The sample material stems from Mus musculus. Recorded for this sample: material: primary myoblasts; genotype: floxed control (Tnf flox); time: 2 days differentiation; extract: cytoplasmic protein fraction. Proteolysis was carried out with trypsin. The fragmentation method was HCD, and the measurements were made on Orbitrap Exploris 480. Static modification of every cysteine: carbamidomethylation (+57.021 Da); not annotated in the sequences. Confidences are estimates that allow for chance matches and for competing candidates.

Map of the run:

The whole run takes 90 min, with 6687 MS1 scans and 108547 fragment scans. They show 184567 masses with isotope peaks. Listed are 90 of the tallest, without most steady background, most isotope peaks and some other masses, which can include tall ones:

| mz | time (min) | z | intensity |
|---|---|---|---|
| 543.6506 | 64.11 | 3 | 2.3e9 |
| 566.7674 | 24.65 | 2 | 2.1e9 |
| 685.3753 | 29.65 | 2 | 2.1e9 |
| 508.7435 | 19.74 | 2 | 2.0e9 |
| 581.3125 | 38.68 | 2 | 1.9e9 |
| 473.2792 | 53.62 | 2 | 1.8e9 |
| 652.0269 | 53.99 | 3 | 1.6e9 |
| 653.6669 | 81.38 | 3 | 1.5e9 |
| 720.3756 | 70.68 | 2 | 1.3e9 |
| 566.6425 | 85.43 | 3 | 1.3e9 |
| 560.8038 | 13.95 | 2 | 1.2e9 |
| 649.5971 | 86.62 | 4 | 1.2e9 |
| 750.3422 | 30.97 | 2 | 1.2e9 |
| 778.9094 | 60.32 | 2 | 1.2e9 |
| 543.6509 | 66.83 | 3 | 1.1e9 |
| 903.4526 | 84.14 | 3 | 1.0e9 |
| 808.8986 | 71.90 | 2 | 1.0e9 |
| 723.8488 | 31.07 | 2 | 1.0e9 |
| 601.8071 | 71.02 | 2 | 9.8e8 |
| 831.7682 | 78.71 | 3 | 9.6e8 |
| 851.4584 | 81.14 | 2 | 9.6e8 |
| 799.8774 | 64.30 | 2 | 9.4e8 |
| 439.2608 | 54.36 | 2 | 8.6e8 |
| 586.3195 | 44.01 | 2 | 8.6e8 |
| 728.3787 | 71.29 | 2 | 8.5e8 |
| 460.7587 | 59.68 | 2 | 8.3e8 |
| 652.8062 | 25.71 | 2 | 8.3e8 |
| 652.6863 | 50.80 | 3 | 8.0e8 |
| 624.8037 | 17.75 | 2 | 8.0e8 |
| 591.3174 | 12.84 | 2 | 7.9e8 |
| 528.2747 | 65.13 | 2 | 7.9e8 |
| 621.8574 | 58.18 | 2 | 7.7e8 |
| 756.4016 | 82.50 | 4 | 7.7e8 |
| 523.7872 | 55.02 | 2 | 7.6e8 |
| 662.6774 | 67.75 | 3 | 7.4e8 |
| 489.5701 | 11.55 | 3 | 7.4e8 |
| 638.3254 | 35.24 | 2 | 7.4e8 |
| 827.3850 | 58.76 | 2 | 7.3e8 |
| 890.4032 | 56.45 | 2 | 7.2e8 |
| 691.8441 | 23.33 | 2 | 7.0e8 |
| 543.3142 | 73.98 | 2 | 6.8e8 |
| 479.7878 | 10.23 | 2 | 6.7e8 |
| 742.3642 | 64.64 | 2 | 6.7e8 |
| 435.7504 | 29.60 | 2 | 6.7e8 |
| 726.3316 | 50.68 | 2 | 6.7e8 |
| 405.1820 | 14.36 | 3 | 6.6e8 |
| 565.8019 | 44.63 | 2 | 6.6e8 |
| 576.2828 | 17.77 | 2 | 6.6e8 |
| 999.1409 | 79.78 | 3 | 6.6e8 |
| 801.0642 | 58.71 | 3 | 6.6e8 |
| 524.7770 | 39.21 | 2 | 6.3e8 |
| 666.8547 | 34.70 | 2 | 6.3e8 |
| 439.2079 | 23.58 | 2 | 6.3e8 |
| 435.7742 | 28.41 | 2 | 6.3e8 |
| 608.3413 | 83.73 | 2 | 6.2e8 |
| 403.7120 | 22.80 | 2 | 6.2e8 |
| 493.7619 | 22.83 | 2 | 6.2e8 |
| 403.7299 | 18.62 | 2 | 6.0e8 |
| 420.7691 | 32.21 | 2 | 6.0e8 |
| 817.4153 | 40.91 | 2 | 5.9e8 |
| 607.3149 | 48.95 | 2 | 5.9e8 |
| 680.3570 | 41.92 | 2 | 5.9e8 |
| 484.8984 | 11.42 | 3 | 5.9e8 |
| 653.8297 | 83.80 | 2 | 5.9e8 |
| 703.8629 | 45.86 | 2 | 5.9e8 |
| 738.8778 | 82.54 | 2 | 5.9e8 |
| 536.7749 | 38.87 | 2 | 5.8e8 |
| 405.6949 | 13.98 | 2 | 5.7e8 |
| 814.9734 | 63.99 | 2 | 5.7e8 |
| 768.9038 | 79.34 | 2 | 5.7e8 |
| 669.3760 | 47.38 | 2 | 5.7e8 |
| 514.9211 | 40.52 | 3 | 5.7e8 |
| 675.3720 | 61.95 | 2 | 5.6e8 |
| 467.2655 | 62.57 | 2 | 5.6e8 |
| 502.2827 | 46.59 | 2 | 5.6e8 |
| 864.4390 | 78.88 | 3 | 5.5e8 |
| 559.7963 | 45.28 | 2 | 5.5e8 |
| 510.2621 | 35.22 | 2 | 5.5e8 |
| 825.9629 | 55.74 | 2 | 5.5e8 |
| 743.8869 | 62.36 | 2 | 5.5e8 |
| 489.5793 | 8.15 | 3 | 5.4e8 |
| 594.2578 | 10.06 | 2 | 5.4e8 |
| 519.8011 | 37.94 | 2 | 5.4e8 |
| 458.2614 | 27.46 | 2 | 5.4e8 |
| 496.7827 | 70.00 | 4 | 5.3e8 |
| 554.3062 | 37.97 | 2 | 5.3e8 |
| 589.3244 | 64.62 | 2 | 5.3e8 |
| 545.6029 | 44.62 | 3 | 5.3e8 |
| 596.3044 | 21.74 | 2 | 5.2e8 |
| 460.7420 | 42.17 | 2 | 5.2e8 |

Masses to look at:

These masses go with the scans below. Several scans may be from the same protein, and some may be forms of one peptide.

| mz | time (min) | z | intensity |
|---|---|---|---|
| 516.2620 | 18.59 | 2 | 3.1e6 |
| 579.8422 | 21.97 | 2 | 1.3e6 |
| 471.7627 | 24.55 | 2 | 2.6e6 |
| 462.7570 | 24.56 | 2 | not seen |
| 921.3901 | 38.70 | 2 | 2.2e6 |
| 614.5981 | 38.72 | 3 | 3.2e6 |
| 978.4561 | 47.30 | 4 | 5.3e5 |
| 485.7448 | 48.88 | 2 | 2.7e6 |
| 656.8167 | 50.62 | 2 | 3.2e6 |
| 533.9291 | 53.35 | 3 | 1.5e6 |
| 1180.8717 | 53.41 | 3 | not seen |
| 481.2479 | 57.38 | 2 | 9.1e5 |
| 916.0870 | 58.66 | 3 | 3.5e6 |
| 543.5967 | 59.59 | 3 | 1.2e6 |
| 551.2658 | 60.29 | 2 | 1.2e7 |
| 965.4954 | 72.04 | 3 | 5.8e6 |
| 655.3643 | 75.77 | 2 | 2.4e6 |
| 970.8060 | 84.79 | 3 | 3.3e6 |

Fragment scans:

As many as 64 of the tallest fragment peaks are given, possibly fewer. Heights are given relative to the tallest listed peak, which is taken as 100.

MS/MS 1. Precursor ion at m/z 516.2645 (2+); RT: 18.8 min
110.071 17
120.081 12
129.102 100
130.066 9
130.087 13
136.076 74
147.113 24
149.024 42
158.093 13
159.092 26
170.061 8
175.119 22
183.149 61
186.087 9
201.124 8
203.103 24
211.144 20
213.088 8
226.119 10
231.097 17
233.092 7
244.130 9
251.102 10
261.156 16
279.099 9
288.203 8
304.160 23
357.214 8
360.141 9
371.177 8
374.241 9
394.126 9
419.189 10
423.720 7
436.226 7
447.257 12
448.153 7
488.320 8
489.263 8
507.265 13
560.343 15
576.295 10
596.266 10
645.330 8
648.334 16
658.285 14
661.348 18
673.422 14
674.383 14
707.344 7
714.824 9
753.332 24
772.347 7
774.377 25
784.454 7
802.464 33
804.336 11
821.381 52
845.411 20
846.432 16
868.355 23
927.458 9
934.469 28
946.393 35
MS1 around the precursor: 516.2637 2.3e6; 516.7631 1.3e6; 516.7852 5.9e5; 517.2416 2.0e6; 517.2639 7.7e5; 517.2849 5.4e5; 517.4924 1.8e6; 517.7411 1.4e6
Best candidate: PLCTADLNK
Estimated confidence: 0.99
Matched peaks: 129.102 = y1-H2O; 130.087 = y1-NH3; 147.113 = y1; 183.149 = a2; 211.144 = b2; 244.130 = y2-NH3; 261.156 = y2; 357.214 = y3-NH3; 371.177 = b3; 374.241 = y3; 448.153 = int CTAD; 489.263 = y4; 507.265 = p-H2O²⁺; 658.285 = b6; 661.348 = y6; 821.381 = y7; 934.469 = y8

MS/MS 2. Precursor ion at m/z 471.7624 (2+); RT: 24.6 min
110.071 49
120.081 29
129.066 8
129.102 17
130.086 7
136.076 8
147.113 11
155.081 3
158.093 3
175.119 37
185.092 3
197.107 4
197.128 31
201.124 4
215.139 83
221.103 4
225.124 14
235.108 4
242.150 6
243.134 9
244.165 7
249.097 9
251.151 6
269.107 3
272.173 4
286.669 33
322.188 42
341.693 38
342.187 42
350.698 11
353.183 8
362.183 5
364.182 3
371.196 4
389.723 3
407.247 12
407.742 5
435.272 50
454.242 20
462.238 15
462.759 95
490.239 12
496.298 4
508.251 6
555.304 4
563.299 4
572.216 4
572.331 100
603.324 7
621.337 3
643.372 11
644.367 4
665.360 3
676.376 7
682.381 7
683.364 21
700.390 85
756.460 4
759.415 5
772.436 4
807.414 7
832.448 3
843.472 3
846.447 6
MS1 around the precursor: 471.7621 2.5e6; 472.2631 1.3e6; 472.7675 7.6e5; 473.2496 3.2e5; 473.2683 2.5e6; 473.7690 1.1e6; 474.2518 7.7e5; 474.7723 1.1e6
Best candidate: Q(+0.98)LQHIFR
Estimated confidence: 0.98
Matched peaks: 110.071 = Imm-H; 120.081 = Imm-F; 158.093 = y1-NH3; 175.119 = y1; 215.139 = a2; 225.124 = b2-H2O; 242.150 = int LQ; 243.134 = b2; 251.151 = int HI; 286.669 = y4²⁺; 322.188 = y2; 342.187 = y5-NH3²⁺; 350.698 = y5²⁺; 353.183 = b3-H2O; 371.196 = b3; 435.272 = y3; 462.759 = p-H2O²⁺; 490.239 = b4-H2O; 508.251 = b4; 555.304 = y4-NH3; 572.331 = y4; 603.324 = b5-H2O; 621.337 = b5; 683.364 = y5-NH3; 700.390 = y5

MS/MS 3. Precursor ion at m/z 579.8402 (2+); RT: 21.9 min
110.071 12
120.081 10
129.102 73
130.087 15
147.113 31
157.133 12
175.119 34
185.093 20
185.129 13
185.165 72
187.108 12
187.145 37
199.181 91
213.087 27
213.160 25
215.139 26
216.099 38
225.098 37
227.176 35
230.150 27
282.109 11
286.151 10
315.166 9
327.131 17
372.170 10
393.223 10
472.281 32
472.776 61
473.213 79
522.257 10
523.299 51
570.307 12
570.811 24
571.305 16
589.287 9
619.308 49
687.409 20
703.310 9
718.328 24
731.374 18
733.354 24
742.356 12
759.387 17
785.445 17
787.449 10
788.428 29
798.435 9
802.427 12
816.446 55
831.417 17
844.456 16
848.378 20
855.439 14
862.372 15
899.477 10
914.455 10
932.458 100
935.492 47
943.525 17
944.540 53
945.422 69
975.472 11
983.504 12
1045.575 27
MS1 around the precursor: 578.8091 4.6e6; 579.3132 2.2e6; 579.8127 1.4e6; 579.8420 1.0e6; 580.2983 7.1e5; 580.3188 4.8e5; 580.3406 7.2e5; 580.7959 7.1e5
Best candidate: ITKEELNALK
Estimated confidence: 0.99
Matched peaks: 129.102 = y1-H2O; 130.087 = y1-NH3; 147.113 = y1; 187.145 = a2; 215.139 = b2; 472.281 = b4; 472.776 = y8²⁺; 523.299 = y9²⁺; 687.409 = y6; 798.435 = y7-H2O; 816.446 = y7; 899.477 = b8; 944.540 = y8

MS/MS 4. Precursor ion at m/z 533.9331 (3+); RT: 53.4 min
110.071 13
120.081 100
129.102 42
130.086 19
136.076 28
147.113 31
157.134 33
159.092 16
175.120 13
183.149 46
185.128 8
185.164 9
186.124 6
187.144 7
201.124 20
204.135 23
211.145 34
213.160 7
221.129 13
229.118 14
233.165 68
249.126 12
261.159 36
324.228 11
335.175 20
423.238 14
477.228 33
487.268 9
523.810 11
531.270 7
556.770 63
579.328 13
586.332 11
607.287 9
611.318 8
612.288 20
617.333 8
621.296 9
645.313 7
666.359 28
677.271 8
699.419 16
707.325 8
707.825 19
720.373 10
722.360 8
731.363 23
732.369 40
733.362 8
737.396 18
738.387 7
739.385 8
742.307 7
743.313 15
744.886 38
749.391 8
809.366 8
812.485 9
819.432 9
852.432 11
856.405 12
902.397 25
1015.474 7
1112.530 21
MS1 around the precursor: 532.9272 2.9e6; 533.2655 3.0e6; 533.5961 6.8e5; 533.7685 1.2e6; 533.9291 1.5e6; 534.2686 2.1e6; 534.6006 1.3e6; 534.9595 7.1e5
Best candidate: ANNTEYGLASGVFTR
Estimated confidence: 0.90
Matched peaks: 120.081 = Imm-F; 136.076 = Imm-Y; 175.120 = y1; 423.238 = y3; 579.328 = y5; 666.359 = y6; 720.373 = y7-NH3; 737.396 = y7

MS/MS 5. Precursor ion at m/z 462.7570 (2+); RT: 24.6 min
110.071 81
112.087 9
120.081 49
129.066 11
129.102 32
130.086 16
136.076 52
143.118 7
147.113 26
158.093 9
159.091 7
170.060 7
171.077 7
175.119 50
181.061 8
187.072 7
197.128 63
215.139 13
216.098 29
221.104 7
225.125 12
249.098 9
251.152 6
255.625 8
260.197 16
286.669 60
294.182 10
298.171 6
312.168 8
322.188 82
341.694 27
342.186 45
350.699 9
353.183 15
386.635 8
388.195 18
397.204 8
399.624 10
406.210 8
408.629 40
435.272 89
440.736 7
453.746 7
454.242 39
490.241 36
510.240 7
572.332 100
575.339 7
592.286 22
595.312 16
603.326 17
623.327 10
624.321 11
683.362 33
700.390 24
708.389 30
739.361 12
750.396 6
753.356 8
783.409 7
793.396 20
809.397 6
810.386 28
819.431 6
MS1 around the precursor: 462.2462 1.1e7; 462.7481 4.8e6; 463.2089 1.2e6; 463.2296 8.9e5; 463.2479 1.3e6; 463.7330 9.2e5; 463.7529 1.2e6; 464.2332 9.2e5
Against scan 2, this peptide measures about 18.01 Da lighter. Shared peaks include scan 2's y1, y2, y3, y4, y4²⁺, y5 and y5²⁺. Shifted by that mass: scan 2's b2 to 225.125, b3 to 353.183, b4 to 490.241, b5 to 603.326.
Best candidate: (-17.03)-QLQHIFR
Estimated confidence: 0.99
Matched peaks: 110.071 = Imm-H; 112.087 = Imm-R-NH3; 120.081 = Imm-F; 158.093 = y1-NH3; 175.119 = y1; 197.128 = a2; 225.125 = b2; 251.152 = int HI; 286.669 = y4²⁺; 322.188 = y2; 342.186 = y5-NH3²⁺; 350.699 = y5²⁺; 353.183 = b3; 435.272 = y3; 454.242 = p-NH3²⁺; 490.241 = b4; 572.332 = y4; 603.326 = b5; 683.362 = y5-NH3; 700.390 = y5; 750.396 = b6

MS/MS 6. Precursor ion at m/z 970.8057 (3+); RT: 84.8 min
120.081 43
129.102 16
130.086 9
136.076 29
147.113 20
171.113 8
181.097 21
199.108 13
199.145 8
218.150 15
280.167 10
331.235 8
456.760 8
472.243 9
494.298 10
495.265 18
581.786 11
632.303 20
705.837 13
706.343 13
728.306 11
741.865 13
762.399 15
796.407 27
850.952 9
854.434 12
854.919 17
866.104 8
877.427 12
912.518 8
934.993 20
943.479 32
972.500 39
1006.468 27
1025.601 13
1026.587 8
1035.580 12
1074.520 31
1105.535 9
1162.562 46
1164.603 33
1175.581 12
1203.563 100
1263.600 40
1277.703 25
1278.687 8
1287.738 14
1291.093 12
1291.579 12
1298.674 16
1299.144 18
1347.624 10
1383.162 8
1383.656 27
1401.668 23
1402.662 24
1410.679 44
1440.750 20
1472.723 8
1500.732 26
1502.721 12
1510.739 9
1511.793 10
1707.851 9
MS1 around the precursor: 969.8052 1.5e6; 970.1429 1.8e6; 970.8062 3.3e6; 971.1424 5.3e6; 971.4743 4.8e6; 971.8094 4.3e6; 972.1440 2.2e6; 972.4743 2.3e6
Best candidate: (-17.03)-QVQRPGFFMEPTVFTGVEDHMYLAK
Estimated confidence: 0.99
Matched peaks: 120.081 = Imm-F; 129.102 = y1-H2O; 130.086 = y1-NH3; 136.076 = Imm-Y; 147.113 = y1; 171.113 = int PT-CO; 181.097 = int PT-H2O; 199.108 = int PT; 218.150 = y2; 331.235 = y3; 472.243 = b8²⁺; 494.298 = y4; 495.265 = b4; 581.786 = y10²⁺; 632.303 = y11²⁺; 705.837 = y12²⁺; 706.343 = y12²⁺ M+1; 741.865 = b13-H2O²⁺; 762.399 = y6; 796.407 = b7; 854.434 = y15²⁺; 877.427 = y7; 943.479 = b8; 1006.468 = y8; 1074.520 = b9; 1105.535 = y9; 1162.562 = y10; 1203.563 = b10; 1263.600 = y11; 1383.656 = b12-H2O; 1401.668 = b12; 1402.662 = b12 M+1; 1410.679 = y12; 1500.732 = b13; 1707.851 = y15

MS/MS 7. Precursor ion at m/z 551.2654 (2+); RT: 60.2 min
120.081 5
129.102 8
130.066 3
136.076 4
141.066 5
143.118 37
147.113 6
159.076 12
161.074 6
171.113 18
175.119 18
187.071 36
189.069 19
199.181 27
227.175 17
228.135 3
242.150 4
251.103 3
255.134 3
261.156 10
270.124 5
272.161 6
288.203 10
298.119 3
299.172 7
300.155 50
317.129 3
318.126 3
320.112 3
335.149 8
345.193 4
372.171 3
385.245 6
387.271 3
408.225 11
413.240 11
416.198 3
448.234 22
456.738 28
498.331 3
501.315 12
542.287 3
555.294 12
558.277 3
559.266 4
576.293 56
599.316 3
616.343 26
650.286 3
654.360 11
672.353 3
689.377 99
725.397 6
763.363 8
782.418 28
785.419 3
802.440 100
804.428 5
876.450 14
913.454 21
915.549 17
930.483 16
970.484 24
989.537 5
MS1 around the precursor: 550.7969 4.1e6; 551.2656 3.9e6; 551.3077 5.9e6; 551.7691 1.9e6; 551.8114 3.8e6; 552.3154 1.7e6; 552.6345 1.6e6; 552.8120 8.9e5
Best candidate: MGMGAVFFNK
Estimated confidence: 0.99
Matched peaks: 120.081 = Imm-F; 129.102 = y1-H2O; 147.113 = y1; 161.074 = a2; 189.069 = b2; 261.156 = y2; 320.112 = b3; 408.225 = y3; 555.294 = y4; 654.360 = y5; 725.397 = y6; 782.418 = y7; 913.454 = y8; 970.484 = y9
Likely also present: ILLLNEMEK (2+, m/z 551.81): 227.175 = b2; 650.286 = y5; 763.363 = y6; 876.450 = y7; 989.537 = y8

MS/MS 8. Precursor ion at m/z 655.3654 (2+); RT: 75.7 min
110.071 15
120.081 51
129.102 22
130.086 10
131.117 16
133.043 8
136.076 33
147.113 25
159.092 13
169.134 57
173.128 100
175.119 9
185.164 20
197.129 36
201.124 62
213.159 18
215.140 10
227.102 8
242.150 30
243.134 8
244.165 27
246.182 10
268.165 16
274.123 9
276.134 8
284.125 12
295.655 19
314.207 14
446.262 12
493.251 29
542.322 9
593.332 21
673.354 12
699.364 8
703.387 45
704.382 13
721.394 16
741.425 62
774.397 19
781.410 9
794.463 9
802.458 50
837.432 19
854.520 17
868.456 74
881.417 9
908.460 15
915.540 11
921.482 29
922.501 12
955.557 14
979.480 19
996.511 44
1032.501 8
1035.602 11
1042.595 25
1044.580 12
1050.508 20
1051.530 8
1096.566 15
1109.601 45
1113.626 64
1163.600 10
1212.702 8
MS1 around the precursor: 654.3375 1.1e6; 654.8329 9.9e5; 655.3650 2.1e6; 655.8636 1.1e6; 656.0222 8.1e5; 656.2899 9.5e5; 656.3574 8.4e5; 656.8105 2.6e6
Best candidate: SILQFQFAEVK
Estimated confidence: 0.99
Matched peaks: 120.081 = Imm-F; 129.102 = y1-H2O; 130.086 = y1-NH3; 147.113 = y1; 173.128 = a2; 201.124 = b2; 246.182 = y2; 314.207 = b3; 446.262 = y4; 593.332 = y5; 721.394 = y6; 868.456 = y7; 979.480 = y8-NH3; 996.511 = y8; 1109.601 = y9; 1163.600 = b10

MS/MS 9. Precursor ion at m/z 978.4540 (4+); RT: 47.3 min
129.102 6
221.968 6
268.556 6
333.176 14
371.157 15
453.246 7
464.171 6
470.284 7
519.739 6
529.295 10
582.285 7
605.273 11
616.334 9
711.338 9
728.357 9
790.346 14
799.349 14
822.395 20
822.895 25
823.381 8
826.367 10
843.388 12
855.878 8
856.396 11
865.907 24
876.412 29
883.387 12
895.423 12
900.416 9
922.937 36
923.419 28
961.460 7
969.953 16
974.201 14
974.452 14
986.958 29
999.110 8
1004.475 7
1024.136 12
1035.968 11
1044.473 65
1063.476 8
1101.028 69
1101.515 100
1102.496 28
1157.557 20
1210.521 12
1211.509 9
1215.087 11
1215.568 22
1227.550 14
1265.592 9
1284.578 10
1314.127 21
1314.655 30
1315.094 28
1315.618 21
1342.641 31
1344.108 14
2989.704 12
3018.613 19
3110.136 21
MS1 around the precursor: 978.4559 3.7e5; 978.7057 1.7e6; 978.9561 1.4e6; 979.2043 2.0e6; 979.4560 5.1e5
Best candidate: QNKVEEDGPTEGPTDILDQNSPQCEDREISPVGEK
Estimated confidence: 0.99
Matched peaks: 129.102 = y1-H2O; 333.176 = y3; 371.157 = int DGPT; 453.246 = b4-NH3; 529.295 = y5; 582.285 = b5-NH3; 605.273 = b11-H2O²⁺; 616.334 = y6; 711.338 = b6-NH3; 728.357 = b6; 790.346 = b15-H2O²⁺; 799.349 = b15²⁺; 822.395 = y14²⁺; 822.895 = y14²⁺ M+1; 826.367 = b7-NH3; 843.388 = b7; 855.878 = b16²⁺; 865.907 = y15²⁺; 876.412 = y23³⁺; 883.387 = b8-NH3; 895.423 = y24³⁺; 900.416 = b8; 922.937 = y16²⁺; 969.953 = b18²⁺; 974.201 = p-NH3⁴⁺; 974.452 = p-NH3⁴⁺ M+1; 986.958 = y17²⁺; 1004.475 = y27³⁺; 1035.968 = y18-NH3²⁺; 1044.473 = y18²⁺; 1101.028 = y19²⁺; 1157.557 = y20²⁺; 1210.521 = b11-NH3; 1215.087 = y21²⁺; 1227.550 = b11; 1265.592 = y22²⁺; 1284.578 = b12; 1314.127 = y23²⁺; 1342.641 = y24²⁺

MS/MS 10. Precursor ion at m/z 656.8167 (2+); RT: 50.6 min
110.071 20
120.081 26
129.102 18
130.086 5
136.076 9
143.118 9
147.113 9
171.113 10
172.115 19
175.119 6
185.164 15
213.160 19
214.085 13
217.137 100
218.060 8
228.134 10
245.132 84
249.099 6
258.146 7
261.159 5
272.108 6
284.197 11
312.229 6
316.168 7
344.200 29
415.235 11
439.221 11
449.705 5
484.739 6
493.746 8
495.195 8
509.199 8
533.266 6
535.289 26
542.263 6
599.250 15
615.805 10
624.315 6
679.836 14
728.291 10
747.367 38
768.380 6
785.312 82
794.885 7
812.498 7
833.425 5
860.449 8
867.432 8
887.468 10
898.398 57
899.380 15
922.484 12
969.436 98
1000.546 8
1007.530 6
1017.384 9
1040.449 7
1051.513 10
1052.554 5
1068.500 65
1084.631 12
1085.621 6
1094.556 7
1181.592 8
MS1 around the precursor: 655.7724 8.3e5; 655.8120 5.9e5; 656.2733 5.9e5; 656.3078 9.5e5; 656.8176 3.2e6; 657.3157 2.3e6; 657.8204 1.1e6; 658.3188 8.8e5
Best candidate: MLVALGECYEK
Estimated confidence: 0.99
Matched peaks: 129.102 = y1-H2O; 130.086 = y1-NH3; 136.076 = Imm-Y; 143.118 = int VA-CO; 147.113 = y1; 171.113 = int VA; 185.164 = int LV-CO; 213.160 = int LV; 217.137 = a2; 245.132 = b2; 258.146 = y2-H2O; 284.197 = int LVA; 344.200 = b3; 415.235 = b4; 439.221 = y3; 449.705 = y7²⁺; 599.250 = y4; 728.291 = y5; 785.312 = y6; 898.398 = y7; 969.436 = y8; 1068.500 = y9; 1181.592 = y10

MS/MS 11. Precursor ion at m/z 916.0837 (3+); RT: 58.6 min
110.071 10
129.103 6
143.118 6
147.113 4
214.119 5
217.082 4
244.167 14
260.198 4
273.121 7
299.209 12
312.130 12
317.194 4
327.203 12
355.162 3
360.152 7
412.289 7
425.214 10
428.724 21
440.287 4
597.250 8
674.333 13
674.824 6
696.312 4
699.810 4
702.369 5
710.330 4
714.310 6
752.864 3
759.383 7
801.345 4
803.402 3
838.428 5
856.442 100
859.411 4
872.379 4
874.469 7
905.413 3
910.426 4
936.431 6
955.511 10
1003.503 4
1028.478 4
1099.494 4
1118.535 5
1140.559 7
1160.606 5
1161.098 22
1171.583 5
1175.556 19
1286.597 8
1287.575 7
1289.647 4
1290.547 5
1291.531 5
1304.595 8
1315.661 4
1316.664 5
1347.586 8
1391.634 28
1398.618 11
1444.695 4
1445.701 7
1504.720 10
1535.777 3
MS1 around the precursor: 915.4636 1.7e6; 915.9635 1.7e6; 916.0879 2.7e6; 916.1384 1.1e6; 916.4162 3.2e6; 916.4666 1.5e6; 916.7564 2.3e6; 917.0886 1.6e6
Best candidate: ASNSPEQSSCLEGLDSEVPGPTEDLK
Estimated confidence: 0.99
Matched peaks: 129.103 = y1-H2O; 147.113 = y1; 260.198 = y2; 273.121 = b3; 355.162 = int PEQ; 360.152 = b4; 428.724 = y8²⁺; 597.250 = int PGPTED; 702.369 = y6; 714.310 = b7; 759.383 = y7; 801.345 = b8; 838.428 = y8-H2O; 856.442 = y8; 955.511 = y9; 1171.583 = y11
Likely also present: SSHLPTEVTEKPQAVPVSFEFSEAK (3+, m/z 915.47): 312.130 = b3; 425.214 = b4; 1140.559 = y10; 1535.777 = y14

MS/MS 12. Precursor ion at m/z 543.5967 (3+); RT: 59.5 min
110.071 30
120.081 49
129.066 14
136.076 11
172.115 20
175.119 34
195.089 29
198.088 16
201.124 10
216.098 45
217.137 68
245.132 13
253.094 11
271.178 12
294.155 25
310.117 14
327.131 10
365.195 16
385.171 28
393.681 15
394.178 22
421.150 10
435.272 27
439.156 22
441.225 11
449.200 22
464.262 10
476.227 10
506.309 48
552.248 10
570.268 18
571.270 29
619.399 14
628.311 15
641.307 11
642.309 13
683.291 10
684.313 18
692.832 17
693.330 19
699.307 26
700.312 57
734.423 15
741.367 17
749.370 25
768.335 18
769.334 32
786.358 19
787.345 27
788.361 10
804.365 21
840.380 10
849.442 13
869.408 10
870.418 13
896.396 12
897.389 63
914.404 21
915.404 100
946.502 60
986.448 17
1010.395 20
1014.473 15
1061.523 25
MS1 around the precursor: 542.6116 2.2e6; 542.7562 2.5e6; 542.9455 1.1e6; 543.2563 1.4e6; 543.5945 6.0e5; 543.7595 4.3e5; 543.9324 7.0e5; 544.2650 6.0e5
Best candidate: MLEGHDPDDLAFLR
Estimated confidence: 0.99
Matched peaks: 110.071 = Imm-H; 120.081 = Imm-F; 175.119 = y1; 217.137 = a2; 245.132 = b2; 271.178 = y2-NH3; 310.117 = int GHD; 435.272 = y3; 439.156 = int EGHD; 506.309 = y4; 619.399 = y5; 628.311 = y11²⁺; 683.291 = b6; 684.313 = y12-NH3²⁺; 692.832 = y12²⁺; 693.330 = y12²⁺ M+1; 734.423 = y6; 749.370 = y13²⁺; 849.442 = y7; 946.502 = y8; 1010.395 = b9; 1061.523 = y9

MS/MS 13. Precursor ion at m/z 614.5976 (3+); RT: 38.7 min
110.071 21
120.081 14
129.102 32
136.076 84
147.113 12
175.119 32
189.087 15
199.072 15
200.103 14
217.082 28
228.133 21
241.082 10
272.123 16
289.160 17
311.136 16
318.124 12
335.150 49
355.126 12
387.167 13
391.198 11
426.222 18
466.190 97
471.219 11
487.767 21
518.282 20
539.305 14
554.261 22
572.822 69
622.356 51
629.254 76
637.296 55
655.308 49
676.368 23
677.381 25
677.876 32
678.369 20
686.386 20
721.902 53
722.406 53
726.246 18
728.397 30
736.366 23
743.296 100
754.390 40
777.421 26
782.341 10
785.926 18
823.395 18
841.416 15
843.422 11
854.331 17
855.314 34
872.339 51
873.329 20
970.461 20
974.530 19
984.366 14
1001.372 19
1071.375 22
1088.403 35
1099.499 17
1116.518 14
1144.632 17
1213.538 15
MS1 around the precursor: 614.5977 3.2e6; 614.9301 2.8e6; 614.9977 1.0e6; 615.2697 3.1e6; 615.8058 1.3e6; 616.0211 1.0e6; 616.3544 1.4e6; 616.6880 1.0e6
Best candidate: KFDYTVSEENYMCR
Estimated confidence: 0.99
Matched peaks: 120.081 = Imm-F; 136.076 = Imm-Y; 175.119 = y1; 189.087 = int SE-CO; 199.072 = int SE-H2O; 217.082 = int SE; 318.124 = y2-NH3; 335.150 = y2; 391.198 = b3; 466.190 = y3; 554.261 = b4; 629.254 = y4; 637.296 = b5-H2O; 655.308 = b5; 736.366 = b6-H2O; 743.296 = y5; 823.395 = b7-H2O; 841.416 = b7; 854.331 = y6-H2O; 855.314 = y6-NH3; 872.339 = y6; 970.461 = b8; 1099.499 = b9; 1213.538 = b10
Likely also present: GDVQAQVGLGQLHLHGGR (3+, m/z 614.66): 272.123 = b3; 289.160 = y3; 426.222 = y4; 471.219 = b5; 539.305 = y5; 676.368 = y6; 974.530 = y9; 1144.632 = y11

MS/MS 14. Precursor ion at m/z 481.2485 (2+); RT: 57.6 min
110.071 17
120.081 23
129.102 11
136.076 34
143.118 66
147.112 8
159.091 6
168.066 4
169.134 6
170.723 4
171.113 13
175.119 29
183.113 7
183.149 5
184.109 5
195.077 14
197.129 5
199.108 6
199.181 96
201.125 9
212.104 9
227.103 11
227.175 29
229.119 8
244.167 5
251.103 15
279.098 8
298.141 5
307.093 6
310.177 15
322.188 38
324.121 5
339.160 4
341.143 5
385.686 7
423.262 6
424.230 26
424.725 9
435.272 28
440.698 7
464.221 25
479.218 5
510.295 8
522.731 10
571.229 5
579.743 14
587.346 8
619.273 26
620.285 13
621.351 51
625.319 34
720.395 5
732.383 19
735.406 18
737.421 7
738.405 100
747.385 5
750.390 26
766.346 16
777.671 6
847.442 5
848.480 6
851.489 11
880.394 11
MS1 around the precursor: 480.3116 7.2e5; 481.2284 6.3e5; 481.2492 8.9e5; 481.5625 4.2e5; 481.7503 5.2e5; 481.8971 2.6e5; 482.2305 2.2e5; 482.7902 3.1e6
Best candidate: NPEWLFR
Estimated confidence: 0.99
Matched peaks: 120.081 = Imm-F; 159.091 = Imm-W; 175.119 = y1; 184.109 = a2; 195.077 = b2-NH3; 212.104 = b2; 322.188 = y2; 324.121 = b3-NH3; 341.143 = b3; 424.230 = y6²⁺; 435.272 = y3; 621.351 = y4; 732.383 = y5-H2O; 750.390 = y5; 847.442 = y6

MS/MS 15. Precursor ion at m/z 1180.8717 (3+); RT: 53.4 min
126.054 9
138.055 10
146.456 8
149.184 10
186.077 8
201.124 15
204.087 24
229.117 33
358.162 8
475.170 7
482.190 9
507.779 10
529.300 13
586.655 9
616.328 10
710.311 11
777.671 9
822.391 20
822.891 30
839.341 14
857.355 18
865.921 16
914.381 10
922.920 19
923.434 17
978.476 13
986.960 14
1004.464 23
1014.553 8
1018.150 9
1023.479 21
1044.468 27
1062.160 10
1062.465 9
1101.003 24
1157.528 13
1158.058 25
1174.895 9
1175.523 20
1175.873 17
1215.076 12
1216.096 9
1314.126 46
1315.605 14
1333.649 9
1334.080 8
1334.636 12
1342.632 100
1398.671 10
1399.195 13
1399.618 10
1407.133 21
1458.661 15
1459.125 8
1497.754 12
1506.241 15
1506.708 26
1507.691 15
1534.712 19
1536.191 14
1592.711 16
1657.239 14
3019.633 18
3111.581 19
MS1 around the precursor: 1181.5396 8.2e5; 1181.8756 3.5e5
Against scan 9, this peptide measures about 370.19 Da lighter. Recurring here: scan 9's y14²⁺, y15²⁺, y16²⁺, y17²⁺, y18²⁺, y21²⁺, y23²⁺ and y24²⁺. Moved by the same mass: scan 9's b6 to 358.162 (b3 here), b11 to 857.355 (b8 here), b12 to 914.381 (b9 here).
Best candidate: VEEDGPTEGPTDILDQNSPQCEDREISPVGEK
Estimated confidence: 0.99
Matched peaks: 201.124 = a2; 229.117 = b2; 358.162 = b3; 507.779 = y9²⁺; 529.300 = y5; 616.328 = y6; 710.311 = b7-H2O; 822.391 = y14²⁺; 822.891 = y14²⁺ M+1; 839.341 = b8-H2O; 857.355 = b8; 865.921 = y15²⁺; 914.381 = b9; 922.920 = y16²⁺; 986.960 = y17²⁺; 1014.553 = y9; 1044.468 = y18²⁺; 1101.003 = y19²⁺; 1215.076 = y21²⁺; 1314.126 = y23²⁺; 1342.632 = y24²⁺; 1407.133 = y25²⁺; 1534.712 = y28²⁺

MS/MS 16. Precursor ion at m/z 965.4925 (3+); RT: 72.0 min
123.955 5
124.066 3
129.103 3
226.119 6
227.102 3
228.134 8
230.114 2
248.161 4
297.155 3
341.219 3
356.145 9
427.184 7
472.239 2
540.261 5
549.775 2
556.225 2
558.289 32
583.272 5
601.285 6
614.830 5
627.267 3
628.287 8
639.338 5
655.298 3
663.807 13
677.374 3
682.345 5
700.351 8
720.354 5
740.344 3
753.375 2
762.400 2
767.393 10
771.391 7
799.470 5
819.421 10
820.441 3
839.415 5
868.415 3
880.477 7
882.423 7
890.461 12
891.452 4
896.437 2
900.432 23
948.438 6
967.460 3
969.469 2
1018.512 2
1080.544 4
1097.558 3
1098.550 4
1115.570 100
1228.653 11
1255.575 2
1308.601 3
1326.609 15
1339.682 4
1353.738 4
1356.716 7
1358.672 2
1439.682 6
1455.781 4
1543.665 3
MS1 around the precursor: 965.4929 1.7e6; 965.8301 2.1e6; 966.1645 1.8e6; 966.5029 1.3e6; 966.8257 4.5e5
Best candidate: ELTQEVAEPEEAIVQIPQAGGENTITK
Estimated confidence: 0.99
Matched peaks: 129.103 = y1-H2O; 226.119 = int PQ; 227.102 = int EP; 228.134 = int VQ; 230.114 = int TQ; 248.161 = y2; 297.155 = int PQA; 341.219 = int IVQ; 356.145 = int EPE; 427.184 = int AEPE; 472.239 = b4; 549.775 = y11-NH3²⁺; 558.289 = y11²⁺; 583.272 = b5-H2O; 601.285 = b5; 614.830 = y12²⁺; 639.338 = int PEEAIV; 682.345 = b6-H2O; 700.351 = b6; 753.375 = b7-H2O; 762.400 = y7; 771.391 = b7; 819.421 = y8; 882.423 = b8-H2O; 890.461 = y9; 900.432 = b8; 1018.512 = y10; 1097.558 = y11-H2O; 1098.550 = y11-NH3; 1115.570 = y11; 1228.653 = y12; 1255.575 = b11; 1308.601 = b12-H2O; 1326.609 = b12; 1339.682 = y13-NH3; 1356.716 = y13; 1439.682 = b13; 1455.781 = y14

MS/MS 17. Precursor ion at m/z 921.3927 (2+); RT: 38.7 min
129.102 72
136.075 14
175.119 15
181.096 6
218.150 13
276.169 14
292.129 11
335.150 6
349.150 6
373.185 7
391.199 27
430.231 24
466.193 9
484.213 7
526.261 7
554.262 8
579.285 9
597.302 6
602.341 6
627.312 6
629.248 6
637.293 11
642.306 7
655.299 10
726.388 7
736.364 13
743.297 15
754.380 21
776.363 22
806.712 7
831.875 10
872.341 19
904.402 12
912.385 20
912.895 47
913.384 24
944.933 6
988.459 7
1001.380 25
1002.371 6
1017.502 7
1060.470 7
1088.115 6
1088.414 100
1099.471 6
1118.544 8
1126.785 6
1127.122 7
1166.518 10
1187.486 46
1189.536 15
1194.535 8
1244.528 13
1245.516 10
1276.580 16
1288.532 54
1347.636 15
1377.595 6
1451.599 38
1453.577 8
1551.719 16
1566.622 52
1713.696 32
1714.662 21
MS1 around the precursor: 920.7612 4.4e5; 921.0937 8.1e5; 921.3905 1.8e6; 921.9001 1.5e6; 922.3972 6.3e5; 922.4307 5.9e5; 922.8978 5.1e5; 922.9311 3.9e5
The same neutral mass as scan 13, at another charge and at about the same time. Shared peaks include scan 13's b3, b4, y1, y2, y3, y4, y5 and y6.
Best candidate: KFDYTVSEENYMCR
Estimated confidence: 0.99
Matched peaks: 136.075 = Imm-Y; 175.119 = y1; 276.169 = b2; 335.150 = y2; 373.185 = b3-H2O; 391.199 = b3; 466.193 = y3; 554.262 = b4; 629.248 = y4; 637.293 = b5-H2O; 726.388 = a6; 736.364 = b6-H2O; 743.297 = y5; 754.380 = b6; 872.341 = y6; 912.385 = p-H2O²⁺; 1001.380 = y7; 1088.414 = y8; 1187.486 = y9; 1288.532 = y10; 1451.599 = y11; 1566.622 = y12; 1713.696 = y13

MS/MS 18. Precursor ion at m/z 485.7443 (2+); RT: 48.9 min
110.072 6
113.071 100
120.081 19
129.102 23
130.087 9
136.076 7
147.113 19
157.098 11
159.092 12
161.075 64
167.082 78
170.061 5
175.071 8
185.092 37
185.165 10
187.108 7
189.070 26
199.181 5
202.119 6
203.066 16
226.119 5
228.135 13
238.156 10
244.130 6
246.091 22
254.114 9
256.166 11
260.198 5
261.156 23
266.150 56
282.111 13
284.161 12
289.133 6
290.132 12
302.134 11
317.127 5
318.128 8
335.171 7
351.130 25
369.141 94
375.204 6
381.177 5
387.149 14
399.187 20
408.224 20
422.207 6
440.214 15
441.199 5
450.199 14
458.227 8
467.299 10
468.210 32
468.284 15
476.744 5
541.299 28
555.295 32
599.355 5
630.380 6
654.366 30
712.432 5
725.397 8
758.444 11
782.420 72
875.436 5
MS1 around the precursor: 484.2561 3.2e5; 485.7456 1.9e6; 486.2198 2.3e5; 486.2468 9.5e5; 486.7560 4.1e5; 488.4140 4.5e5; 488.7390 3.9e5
Relative to scan 7, the neutral mass is about 131.04 Da lighter. Shared peaks include that scan's y1, y2, y3, y4, y5, y6 and y7. Shifted by that mass: scan 7's b3 to 189.070 (b2 here).
Best candidate: GMGAVFFNK
Estimated confidence: 0.99
Matched peaks: 120.081 = Imm-F; 129.102 = y1-H2O; 130.087 = y1-NH3; 147.113 = y1; 161.075 = a2; 189.070 = b2; 228.135 = int GAV; 244.130 = y2-NH3; 246.091 = b3; 261.156 = y2; 289.133 = a4; 317.127 = b4; 375.204 = int GAVF; 408.224 = y3; 476.744 = p-H2O²⁺; 555.295 = y4; 654.366 = y5; 725.397 = y6; 782.420 = y7

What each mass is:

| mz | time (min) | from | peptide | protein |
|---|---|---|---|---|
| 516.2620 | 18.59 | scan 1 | PLCTADLNK | Gnpnat1 |
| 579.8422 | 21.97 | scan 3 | ITKEELNALK | Lrrfip1 |
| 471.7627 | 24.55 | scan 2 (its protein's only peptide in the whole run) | Q(+0.98)LQHIFR | Kif11 (rests on one peptide) |
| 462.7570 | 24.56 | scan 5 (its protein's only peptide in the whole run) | (-17.03)-QLQHIFR | Kif11 (rests on one peptide) |
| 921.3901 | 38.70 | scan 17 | KFDYTVSEENYMCR | Gnpnat1 |
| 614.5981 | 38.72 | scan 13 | KFDYTVSEENYMCR | Gnpnat1 |
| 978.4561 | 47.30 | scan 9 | QNKVEEDGPTEGPTDILDQNSPQCEDREISPVGEK | Lrrfip1 |
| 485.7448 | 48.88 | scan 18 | GMGAVFFNK | Aldh1l2 |
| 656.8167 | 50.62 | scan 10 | MLVALGECYEK | Cdc23 |
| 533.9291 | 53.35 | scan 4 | ANNTEYGLASGVFTR | Aldh1l2 |
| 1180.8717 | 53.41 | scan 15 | VEEDGPTEGPTDILDQNSPQCEDREISPVGEK | Lrrfip1 |
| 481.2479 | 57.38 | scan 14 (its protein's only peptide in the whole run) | NPEWLFR | Pomgnt2 (rests on one peptide) |
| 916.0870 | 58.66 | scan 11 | ASNSPEQSSCLEGLDSEVPGPTEDLK | Lrrfip1 |
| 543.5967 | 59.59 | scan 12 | MLEGHDPDDLAFLR | Mogs |
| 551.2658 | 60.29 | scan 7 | MGMGAVFFNK | Aldh1l2 |
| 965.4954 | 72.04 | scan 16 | ELTQEVAEPEEAIVQIPQAGGENTITK | Lrrfip1 |
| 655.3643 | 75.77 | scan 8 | SILQFQFAEVK | Lrrfip1 |
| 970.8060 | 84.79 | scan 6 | (-17.03)-QVQRPGFFMEPTVFTGVEDHMYLAK | Aldh1l2 |

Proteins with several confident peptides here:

- Scans 1, 13 and 17: 2 peptides of Glucosamine 6-phosphate N-acetyltransferase (Gnpnat1, Q9JK38). These scans cover residues 43-51 and 167-180 of its 184 residues.
- Scans 3, 8, 9, 11, 15 and 16: 6 peptides of Leucine-rich repeat flightless-interacting protein 1 (Lrrfip1, Q3UZ39). These scans cover residues 172-182, 224-233, 345-370, 456-482 and 629-663 of its 729 residues.
- Scans 4, 6, 7 and 18: 4 peptides of Mitochondrial 10-formyltetrahydrofolate dehydrogenase (Aldh1l2, Q8K009). These scans cover residues 715-724, 799-823 and 848-862 of its 923 residues.